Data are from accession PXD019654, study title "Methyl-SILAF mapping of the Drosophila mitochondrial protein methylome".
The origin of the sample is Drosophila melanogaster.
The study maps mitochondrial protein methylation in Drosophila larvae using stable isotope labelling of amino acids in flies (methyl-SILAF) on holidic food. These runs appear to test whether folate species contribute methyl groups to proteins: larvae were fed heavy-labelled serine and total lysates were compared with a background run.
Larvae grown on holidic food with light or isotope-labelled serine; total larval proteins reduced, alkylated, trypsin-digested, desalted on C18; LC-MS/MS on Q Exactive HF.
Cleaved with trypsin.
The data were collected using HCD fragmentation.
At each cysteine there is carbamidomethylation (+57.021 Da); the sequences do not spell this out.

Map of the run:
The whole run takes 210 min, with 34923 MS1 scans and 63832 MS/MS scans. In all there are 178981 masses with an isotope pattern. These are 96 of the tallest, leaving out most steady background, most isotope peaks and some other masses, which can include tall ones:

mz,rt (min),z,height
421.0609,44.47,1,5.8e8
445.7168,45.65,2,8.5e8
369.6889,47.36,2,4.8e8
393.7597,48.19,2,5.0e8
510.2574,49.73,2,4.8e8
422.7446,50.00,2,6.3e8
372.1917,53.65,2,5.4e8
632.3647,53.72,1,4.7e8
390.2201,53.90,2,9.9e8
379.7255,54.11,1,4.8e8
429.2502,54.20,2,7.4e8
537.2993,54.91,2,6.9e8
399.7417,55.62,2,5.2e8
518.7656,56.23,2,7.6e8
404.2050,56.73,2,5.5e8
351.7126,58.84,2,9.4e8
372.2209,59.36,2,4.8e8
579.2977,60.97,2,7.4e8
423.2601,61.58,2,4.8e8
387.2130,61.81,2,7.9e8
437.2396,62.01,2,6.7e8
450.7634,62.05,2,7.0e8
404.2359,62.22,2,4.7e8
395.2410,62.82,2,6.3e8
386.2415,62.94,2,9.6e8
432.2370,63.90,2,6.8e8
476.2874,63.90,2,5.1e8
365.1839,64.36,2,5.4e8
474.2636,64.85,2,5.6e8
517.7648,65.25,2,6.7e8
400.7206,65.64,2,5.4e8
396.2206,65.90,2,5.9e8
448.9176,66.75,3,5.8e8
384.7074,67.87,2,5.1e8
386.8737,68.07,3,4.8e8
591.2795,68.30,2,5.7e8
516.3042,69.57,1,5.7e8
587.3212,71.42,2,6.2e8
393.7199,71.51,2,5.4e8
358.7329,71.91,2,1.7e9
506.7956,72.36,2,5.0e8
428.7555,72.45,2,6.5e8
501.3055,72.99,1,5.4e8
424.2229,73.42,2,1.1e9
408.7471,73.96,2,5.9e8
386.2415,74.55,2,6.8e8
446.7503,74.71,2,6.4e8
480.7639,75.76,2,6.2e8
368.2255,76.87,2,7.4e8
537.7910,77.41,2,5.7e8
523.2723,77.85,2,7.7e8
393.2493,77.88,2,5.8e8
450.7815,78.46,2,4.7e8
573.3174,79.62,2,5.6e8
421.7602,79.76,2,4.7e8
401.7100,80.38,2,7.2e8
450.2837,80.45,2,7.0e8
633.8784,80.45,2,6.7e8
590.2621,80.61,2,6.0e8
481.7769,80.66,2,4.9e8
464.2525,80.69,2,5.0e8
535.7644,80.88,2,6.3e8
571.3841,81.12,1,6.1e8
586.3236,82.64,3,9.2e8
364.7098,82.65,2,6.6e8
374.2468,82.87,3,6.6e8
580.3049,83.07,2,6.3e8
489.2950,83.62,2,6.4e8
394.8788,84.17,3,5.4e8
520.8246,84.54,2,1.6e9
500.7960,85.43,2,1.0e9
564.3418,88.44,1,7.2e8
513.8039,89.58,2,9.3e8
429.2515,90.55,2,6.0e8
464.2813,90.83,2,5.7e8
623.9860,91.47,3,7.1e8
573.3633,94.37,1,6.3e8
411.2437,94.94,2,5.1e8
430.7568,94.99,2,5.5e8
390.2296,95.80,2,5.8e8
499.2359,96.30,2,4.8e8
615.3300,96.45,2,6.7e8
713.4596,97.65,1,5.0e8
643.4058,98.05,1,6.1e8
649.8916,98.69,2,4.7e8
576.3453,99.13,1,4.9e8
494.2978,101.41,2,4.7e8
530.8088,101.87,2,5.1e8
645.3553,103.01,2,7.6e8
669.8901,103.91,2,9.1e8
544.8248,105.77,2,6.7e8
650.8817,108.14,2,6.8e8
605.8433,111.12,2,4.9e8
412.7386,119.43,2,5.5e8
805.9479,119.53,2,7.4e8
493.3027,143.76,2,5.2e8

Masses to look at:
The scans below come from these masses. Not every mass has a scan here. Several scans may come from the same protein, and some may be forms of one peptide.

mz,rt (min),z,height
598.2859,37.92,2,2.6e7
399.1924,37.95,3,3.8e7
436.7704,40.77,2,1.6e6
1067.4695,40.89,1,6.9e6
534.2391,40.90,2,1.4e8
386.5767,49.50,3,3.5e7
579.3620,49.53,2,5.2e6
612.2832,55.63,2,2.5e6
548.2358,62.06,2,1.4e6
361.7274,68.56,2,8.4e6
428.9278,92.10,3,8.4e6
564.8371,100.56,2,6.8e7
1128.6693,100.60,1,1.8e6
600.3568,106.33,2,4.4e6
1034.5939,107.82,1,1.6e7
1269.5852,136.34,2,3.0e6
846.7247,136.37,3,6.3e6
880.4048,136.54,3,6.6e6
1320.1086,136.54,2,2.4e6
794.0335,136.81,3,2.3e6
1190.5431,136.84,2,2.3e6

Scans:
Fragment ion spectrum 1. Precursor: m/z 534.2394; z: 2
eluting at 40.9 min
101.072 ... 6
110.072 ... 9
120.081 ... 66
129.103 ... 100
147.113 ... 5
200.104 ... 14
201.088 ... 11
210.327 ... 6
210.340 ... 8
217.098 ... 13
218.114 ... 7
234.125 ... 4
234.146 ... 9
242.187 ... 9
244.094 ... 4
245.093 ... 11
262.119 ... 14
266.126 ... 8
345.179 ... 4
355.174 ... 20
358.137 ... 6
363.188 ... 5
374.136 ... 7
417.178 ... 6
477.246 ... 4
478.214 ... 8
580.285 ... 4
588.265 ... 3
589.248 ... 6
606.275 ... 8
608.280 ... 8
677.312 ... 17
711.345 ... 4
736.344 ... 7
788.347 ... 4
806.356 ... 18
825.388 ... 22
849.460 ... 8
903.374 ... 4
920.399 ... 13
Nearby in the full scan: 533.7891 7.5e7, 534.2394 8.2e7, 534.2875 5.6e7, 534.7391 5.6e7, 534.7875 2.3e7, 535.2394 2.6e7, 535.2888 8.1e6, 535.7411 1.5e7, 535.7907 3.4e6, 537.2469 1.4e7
Candidate: FNEAQDESK
Posterior probability: 99%
Ions assigned:
147.113 → y1+
234.146 → y2+
363.188 → y3+
478.214 → y4+
606.275 → y5+
677.312 → y6+
806.356 → y7+
920.399 → y8+
262.119 → b2+
129.103 → y1-H2O+
345.179 → y3-H2O+
588.265 → y5-H2O+
589.248 → y5-NH3+
788.347 → y7-H2O+
903.374 → y8-NH3+
245.093 → b2-NH3+
374.136 → b3-NH3+
234.125 → a2+
200.104 → internal AQ
201.088 → internal EA
244.094 → internal NE
101.072 → immonium Q
120.081 → immonium F

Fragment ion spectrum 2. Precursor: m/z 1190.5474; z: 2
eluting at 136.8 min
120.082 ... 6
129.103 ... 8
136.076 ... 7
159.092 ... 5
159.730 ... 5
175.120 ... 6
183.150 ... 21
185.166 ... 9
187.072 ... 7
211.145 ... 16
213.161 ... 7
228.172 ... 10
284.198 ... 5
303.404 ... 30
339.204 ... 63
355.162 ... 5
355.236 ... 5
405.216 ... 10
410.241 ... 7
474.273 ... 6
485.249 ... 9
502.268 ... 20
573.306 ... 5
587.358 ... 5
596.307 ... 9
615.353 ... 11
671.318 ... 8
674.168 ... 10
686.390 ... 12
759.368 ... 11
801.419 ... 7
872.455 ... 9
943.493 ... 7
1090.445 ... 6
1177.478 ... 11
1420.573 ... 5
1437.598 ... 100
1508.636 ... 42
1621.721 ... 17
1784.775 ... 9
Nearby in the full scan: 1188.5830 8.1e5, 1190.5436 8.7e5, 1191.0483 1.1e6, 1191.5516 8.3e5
Candidate: DAAPLQYLAPYSGCAMGEYFR
Posterior probability: 99%
Ions assigned:
175.120 → y1+
485.249 → y3+
671.318 → y5+
1090.445 → y9+
1177.478 → y10+
1437.598 → y12+
1508.636 → y13+
1621.721 → y14+
1784.775 → y15+
187.072 → b2+
355.162 → b4+
596.307 → b6+
759.368 → b7+
872.455 → b8+
943.493 → b9+
1420.573 → y12-NH3+
183.150 → internal PL-CO
211.145 → internal PL
339.204 → internal PLQ
405.216 → internal LQY
410.241 → internal APLQ
502.268 → internal PLQY
615.353 → internal PLQYL
686.390 → internal PLQYLA
120.082 → immonium F
136.076 → immonium Y

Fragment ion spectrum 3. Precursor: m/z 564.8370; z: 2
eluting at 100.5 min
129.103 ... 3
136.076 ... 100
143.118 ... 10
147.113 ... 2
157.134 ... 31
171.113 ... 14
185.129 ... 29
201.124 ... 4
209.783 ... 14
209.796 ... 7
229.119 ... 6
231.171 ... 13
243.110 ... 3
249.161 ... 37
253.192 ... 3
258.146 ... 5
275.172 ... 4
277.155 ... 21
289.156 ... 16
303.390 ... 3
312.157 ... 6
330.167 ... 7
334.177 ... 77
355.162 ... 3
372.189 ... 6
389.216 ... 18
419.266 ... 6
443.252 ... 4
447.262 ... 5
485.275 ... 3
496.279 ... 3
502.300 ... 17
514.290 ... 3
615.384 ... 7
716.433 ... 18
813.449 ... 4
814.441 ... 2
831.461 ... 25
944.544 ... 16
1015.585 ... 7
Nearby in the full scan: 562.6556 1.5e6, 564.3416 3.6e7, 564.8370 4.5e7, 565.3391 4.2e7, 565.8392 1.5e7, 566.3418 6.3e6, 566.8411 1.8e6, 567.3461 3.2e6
Candidate: LAIDTIINQK
Posterior probability: 99%
Ions assigned:
147.113 → y1+
275.172 → y2+
389.216 → y3+
502.300 → y4+
615.384 → y5+
716.433 → y6+
831.461 → y7+
944.544 → y8+
1015.585 → y9+
185.129 → b2+
514.290 → b5+
129.103 → y1-H2O+
258.146 → y2-NH3+
372.189 → y3-NH3+
485.275 → y4-NH3+
813.449 → y7-H2O+
814.441 → y7-NH3+
496.279 → b5-H2O+
157.134 → a2+
312.157 → internal IDT-H2O
330.167 → internal IDT
443.252 → internal IDTI

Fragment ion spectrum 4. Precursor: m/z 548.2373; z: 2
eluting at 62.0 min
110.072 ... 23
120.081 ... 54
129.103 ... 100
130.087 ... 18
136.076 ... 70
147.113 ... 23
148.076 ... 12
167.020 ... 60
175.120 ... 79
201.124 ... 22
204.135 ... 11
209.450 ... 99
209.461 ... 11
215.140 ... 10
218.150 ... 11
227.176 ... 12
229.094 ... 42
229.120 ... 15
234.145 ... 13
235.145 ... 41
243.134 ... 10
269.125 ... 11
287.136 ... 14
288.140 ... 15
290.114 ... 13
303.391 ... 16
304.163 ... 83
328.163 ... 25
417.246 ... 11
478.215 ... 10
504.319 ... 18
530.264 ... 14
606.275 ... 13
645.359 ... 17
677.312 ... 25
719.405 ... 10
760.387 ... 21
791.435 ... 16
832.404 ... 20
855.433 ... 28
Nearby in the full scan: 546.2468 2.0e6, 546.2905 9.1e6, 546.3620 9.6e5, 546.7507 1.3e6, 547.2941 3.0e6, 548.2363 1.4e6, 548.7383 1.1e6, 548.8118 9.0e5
Compared with scan 1, the neutral mass is about 28.00 Da heavier. Shared peaks include that scan's y1+, y2+, y4+, y5+ and y6+. Moved by the same mass: scan 1's b2+ to 290.114.
Candidate: (+27.99)-FNEAQDESK
Posterior probability: 75%
Ions assigned:
147.113 → y1+
234.145 → y2+
478.215 → y4+
606.275 → y5+
677.312 → y6+
290.114 → b2+
129.103 → y1-H2O+
130.087 → y1-NH3+
148.076 → a1+
120.081 → immonium F

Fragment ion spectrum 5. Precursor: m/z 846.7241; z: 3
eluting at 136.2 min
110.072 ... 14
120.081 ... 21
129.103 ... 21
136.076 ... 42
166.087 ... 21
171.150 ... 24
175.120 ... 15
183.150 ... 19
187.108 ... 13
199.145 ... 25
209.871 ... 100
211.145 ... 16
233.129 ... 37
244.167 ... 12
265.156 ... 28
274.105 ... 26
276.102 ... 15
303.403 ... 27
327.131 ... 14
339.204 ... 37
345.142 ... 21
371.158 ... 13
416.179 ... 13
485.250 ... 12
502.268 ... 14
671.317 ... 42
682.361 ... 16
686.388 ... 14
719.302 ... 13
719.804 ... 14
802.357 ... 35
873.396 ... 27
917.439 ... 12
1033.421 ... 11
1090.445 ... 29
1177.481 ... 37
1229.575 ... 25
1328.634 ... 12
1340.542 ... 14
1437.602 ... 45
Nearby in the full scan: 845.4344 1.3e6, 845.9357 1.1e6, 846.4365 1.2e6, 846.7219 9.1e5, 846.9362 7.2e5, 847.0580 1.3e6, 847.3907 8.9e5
Relative to scan 2, this peptide measures about 158.07 Da heavier. The peaks in common include that scan's y1+, y3+, y5+, y9+, y10+ and y12+. Shifted by that mass: that scan's b2+ to 345.142 (b4+ here), b7+ to 917.439 (b9+ here).
Candidate: ASDAAPLQYLAPYSGCAMGEYFR
Posterior probability: 99%
Ions assigned:
175.120 → y1+
485.250 → y3+
671.317 → y5+
802.357 → y6+
873.396 → y7+
1033.421 → y8+
1090.445 → y9+
1177.481 → y10+
1340.542 → y11+
1437.602 → y12+
719.302 → y12++
274.105 → b3+
345.142 → b4+
416.179 → b5+
917.439 → b9+
327.131 → b4-H2O+
183.150 → internal PL-CO
211.145 → internal PL
339.204 → internal PLQ
502.268 → internal PLQY
686.388 → internal PLQYLA
120.081 → immonium F
136.076 → immonium Y
719.804 → y12++ 13C

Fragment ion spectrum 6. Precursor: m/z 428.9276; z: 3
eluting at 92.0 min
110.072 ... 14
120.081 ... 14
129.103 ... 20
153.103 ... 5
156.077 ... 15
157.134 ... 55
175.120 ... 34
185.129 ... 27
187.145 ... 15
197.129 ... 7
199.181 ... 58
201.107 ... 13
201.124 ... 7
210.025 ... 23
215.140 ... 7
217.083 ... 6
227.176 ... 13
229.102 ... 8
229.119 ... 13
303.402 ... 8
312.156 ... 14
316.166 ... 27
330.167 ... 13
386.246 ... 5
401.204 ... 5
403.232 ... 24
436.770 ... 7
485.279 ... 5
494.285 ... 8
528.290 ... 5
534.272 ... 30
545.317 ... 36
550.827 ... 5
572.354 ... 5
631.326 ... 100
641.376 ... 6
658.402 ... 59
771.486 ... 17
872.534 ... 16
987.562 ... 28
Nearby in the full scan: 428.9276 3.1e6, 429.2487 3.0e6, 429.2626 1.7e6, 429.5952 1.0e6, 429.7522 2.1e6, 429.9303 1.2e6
Relative to scan 3, the neutral mass is about 156.10 Da heavier. Recurring here: scan 3's b2+. Shifted by that mass: that scan's y3+ to 545.317 (y4+ here), y4+ to 658.402 (y5+ here), y5+ to 771.486 (y6+ here), y6+ to 872.534 (y7+ here), y7+ to 987.562 (y8+ here).
Candidate: LAIDTIINQKR
Posterior probability: 99%
Ions assigned:
175.120 → y1+
545.317 → y4+
658.402 → y5+
771.486 → y6+
386.246 → y6++
872.534 → y7+
436.770 → y7++
987.562 → y8+
494.285 → y8++
550.827 → y9++
185.129 → b2+
528.290 → y4-NH3+
641.376 → y5-NH3+
485.279 → y8-H2O++
157.134 → a2+
187.145 → internal TI-CO
197.129 → internal TI-H2O
199.181 → internal II-CO
201.124 → internal ID-CO
215.140 → internal TI
217.083 → internal DT
227.176 → internal II
229.119 → internal ID
312.156 → internal IDT-H2O
330.167 → internal IDT
401.204 → internal AIDT

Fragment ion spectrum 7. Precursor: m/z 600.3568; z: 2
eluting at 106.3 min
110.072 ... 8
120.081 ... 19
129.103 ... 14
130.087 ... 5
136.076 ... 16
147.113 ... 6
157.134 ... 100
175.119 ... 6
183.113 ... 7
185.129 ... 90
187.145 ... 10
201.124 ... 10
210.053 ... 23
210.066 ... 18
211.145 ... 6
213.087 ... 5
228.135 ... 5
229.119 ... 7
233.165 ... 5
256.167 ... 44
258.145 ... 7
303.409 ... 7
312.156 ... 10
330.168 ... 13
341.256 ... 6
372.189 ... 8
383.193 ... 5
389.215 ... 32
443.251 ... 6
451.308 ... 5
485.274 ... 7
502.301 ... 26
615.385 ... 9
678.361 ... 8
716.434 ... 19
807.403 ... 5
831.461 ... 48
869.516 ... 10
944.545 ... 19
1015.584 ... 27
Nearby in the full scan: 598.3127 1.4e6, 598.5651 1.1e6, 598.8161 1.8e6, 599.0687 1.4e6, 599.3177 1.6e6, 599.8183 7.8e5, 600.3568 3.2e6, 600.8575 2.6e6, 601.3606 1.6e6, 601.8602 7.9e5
Compared with scan 3, the neutral mass is about 71.04 Da heavier. Shared peaks include scan 3's y1+, y3+, y4+, y5+, y6+, y7+, y8+ and y9+. Moved by the same mass: that scan's b2+ to 256.167 (b3+ here).
Candidate: ALAIDTIINQK
Posterior probability: 99%
Ions assigned:
147.113 → y1+
389.215 → y3+
502.301 → y4+
615.385 → y5+
716.434 → y6+
831.461 → y7+
944.545 → y8+
1015.584 → y9+
185.129 → b2+
256.167 → b3+
129.103 → y1-H2O+
130.087 → y1-NH3+
258.145 → y2-NH3+
372.189 → y3-NH3+
485.274 → y4-NH3+
157.134 → a2+
201.124 → internal ID-CO
228.135 → internal IN
229.119 → internal ID
312.156 → internal IDT-H2O
330.168 → internal IDT
443.251 → internal IDTI

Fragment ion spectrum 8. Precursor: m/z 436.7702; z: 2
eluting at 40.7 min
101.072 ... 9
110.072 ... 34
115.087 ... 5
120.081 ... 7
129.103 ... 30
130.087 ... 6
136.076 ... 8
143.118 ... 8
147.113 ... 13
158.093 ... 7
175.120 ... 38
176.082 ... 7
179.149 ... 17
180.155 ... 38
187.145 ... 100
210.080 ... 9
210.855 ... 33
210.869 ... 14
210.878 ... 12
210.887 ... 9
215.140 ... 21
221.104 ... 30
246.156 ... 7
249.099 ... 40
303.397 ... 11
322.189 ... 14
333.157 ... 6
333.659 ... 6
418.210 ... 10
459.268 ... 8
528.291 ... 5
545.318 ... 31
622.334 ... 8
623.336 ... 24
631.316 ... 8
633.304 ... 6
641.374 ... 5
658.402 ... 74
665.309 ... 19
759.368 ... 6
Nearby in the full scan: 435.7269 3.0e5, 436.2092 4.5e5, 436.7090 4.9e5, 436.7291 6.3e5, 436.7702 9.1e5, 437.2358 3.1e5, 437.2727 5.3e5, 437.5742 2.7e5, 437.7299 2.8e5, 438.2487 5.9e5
Against scan 6, this peptide measures about 412.24 Da lighter. Shared peaks include scan 6's y1+, y4+ and y5+.
Candidate: TIINQKR
Posterior probability: 90%
Ions assigned:
175.120 → y1+
545.318 → y4+
658.402 → y5+
215.140 → b2+
158.093 → y1-NH3+
528.291 → y4-NH3+
641.374 → y5-NH3+
187.145 → a2+
101.072 → immonium Q

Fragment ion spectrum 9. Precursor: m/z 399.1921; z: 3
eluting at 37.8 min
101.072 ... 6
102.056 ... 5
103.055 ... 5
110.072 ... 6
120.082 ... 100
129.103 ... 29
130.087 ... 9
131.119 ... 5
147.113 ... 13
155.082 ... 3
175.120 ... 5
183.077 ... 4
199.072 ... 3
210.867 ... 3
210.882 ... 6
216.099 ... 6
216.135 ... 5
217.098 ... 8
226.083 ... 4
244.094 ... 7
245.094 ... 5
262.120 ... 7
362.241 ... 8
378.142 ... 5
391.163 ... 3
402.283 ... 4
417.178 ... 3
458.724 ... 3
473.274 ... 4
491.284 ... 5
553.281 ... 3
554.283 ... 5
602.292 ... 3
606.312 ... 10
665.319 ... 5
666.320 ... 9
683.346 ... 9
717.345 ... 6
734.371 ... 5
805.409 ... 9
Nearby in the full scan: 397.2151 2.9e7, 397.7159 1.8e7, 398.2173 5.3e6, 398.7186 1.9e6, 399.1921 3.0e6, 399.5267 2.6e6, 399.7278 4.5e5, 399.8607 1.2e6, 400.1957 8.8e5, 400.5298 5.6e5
Relative to scan 1, the neutral mass is about 128.09 Da heavier. Shared peaks include that scan's b2+ and y1+. Moved by the same mass: scan 1's y2+ to 362.241 (y3+ here), y3+ to 491.284 (y4+ here), y4+ to 606.312 (y5+ here), y5+ to 734.371 (y6+ here), y6+ to 805.409 (y7+ here).
Candidate: FNEAQDESKK
Posterior probability: 99%
Ions assigned:
147.113 → y1+
362.241 → y3+
491.284 → y4+
606.312 → y5+
734.371 → y6+
805.409 → y7+
262.120 → b2+
391.163 → b3+
129.103 → y1-H2O+
130.087 → y1-NH3+
473.274 → y4-H2O+
717.345 → y6-NH3+
458.724 → y8-H2O++
245.094 → b2-NH3+
216.099 → internal NE-CO
216.135 → internal SK
226.083 → internal NE-H2O
244.094 → internal NE
101.072 → immonium Q
102.056 → immonium E
120.082 → immonium F

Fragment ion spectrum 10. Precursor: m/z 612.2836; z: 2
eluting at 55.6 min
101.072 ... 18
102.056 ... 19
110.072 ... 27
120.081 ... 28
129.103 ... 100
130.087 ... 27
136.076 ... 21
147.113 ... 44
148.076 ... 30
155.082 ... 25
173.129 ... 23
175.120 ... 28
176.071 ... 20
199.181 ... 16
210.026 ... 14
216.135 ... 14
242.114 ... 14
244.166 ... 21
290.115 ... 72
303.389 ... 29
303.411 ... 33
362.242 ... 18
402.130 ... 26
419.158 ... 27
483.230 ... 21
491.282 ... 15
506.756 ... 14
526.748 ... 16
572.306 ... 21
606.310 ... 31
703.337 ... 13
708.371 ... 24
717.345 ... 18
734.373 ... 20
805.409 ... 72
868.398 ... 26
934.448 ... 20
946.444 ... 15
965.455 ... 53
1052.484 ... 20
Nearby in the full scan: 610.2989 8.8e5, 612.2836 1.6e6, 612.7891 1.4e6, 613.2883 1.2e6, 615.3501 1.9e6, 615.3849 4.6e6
Compared with scan 9, the neutral mass is about 28.00 Da heavier. The peaks in common include that scan's y1+, y3+, y4+, y5+, y6+ and y7+. Moved by the same mass: that scan's b2+ to 290.115, b3+ to 419.158.
Candidate: (+27.99)-FNEAQDESKK
Posterior probability: 85%
Ions assigned:
147.113 → y1+
362.242 → y3+
491.282 → y4+
606.310 → y5+
734.373 → y6+
805.409 → y7+
934.448 → y8+
176.071 → b1+
290.115 → b2+
419.158 → b3+
129.103 → y1-H2O+
130.087 → y1-NH3+
717.345 → y6-NH3+
402.130 → b3-NH3+
148.076 → a1+
216.135 → internal SK
101.072 → immonium Q
102.056 → immonium E
120.081 → immonium F

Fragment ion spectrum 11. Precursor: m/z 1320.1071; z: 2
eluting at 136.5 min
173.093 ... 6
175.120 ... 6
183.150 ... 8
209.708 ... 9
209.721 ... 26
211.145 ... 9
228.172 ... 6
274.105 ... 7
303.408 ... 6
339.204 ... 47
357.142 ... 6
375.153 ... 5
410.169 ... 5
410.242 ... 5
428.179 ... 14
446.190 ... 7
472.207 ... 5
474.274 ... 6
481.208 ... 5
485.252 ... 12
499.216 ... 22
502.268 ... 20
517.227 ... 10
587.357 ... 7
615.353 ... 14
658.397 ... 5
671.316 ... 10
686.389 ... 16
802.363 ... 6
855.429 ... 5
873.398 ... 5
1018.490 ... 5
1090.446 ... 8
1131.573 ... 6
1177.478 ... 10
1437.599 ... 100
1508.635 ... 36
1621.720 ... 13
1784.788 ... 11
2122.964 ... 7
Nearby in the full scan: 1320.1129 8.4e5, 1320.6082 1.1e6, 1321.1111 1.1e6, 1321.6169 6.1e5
Relative to scan 5, the neutral mass is about 101.05 Da heavier. The peaks in common include that scan's y1+, y3+, y5+, y6+, y7+, y9+, y10+ and y12+. Shifted by that mass: scan 5's b3+ to 375.153 (b4+ here), b4+ to 446.190 (b5+ here), b5+ to 517.227 (b6+ here), b9+ to 1018.490 (b10+ here).
Candidate: TASDAAPLQYLAPYSGCAMGEYFR
Posterior probability: 99%
Ions assigned:
175.120 → y1+
485.252 → y3+
671.316 → y5+
802.363 → y6+
873.398 → y7+
1090.446 → y9+
1177.478 → y10+
1437.599 → y12+
1508.635 → y13+
1621.720 → y14+
1784.788 → y15+
2122.964 → y18+
173.093 → b2+
375.153 → b4+
446.190 → b5+
517.227 → b6+
855.429 → b9+
1018.490 → b10+
1131.573 → b11+
357.142 → b4-H2O+
428.179 → b5-H2O+
499.216 → b6-H2O+
183.150 → internal PL-CO
211.145 → internal PL
274.105 → internal ASD
339.204 → internal PLQ
410.242 → internal APLQ
502.268 → internal PLQY
615.353 → internal PLQYL
686.389 → internal PLQYLA

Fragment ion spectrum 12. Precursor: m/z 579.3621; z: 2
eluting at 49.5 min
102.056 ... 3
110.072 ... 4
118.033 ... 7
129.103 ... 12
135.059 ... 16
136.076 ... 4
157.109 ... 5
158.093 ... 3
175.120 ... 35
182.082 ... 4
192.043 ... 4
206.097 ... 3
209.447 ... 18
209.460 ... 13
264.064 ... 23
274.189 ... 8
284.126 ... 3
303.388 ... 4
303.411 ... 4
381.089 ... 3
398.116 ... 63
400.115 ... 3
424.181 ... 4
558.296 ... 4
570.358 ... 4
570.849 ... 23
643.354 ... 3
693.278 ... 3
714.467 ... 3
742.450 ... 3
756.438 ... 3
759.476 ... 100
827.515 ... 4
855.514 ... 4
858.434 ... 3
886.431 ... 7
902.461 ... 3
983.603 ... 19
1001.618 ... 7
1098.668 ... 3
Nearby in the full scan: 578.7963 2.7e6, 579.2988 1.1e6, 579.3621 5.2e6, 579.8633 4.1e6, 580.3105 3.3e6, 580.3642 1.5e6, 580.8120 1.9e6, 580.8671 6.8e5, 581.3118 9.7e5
Candidate: RSTVAQIVKR
Posterior probability: 99%
Ions assigned:
175.120 → y1+
714.467 → y6+
1001.618 → y9+
643.354 → b6+
756.438 → b7+
855.514 → b8+
983.603 → b9+
157.109 → y1-H2O+
158.093 → y1-NH3+
827.515 → a8+
570.358 → parent-H2O++
570.849 → parent-NH3++

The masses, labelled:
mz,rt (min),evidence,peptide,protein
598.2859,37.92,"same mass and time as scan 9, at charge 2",FNEAQDESKK,blw
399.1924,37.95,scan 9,FNEAQDESKK,blw
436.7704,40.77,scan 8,TIINQKR,blw
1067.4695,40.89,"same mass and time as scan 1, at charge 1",FNEAQDESK,blw
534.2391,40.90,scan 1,FNEAQDESK,blw
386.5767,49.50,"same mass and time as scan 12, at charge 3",RSTVAQIVKR,blw
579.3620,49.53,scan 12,RSTVAQIVKR,blw
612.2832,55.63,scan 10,(+27.99)-FNEAQDESKK,blw
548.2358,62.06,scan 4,(+27.99)-FNEAQDESK (uncertain),"blw, if the peptide is right"
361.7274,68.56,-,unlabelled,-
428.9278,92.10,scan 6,LAIDTIINQKR,blw
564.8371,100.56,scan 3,LAIDTIINQK,blw
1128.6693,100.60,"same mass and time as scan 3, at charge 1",LAIDTIINQK,blw
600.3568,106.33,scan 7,ALAIDTIINQK,blw
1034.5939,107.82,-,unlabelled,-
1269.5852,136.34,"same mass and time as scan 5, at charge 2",ASDAAPLQYLAPYSGCAMGEYFR,blw
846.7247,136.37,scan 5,ASDAAPLQYLAPYSGCAMGEYFR,blw
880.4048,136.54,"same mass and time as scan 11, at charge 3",TASDAAPLQYLAPYSGCAMGEYFR,blw
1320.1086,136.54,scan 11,TASDAAPLQYLAPYSGCAMGEYFR,blw
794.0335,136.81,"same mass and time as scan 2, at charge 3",DAAPLQYLAPYSGCAMGEYFR,blw
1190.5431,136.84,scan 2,DAAPLQYLAPYSGCAMGEYFR,blw

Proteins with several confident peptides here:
- Scans 1, 2, 3, 5, 6, 7, 8, 9, 10, 11 and 12: 10 peptides of ATP synthase subunit alpha, mitochondrial (blw, P35381). These scans cover residues 219-240, 252-261 and 277-300 of its 552 residues. Scan 4 may belong here too.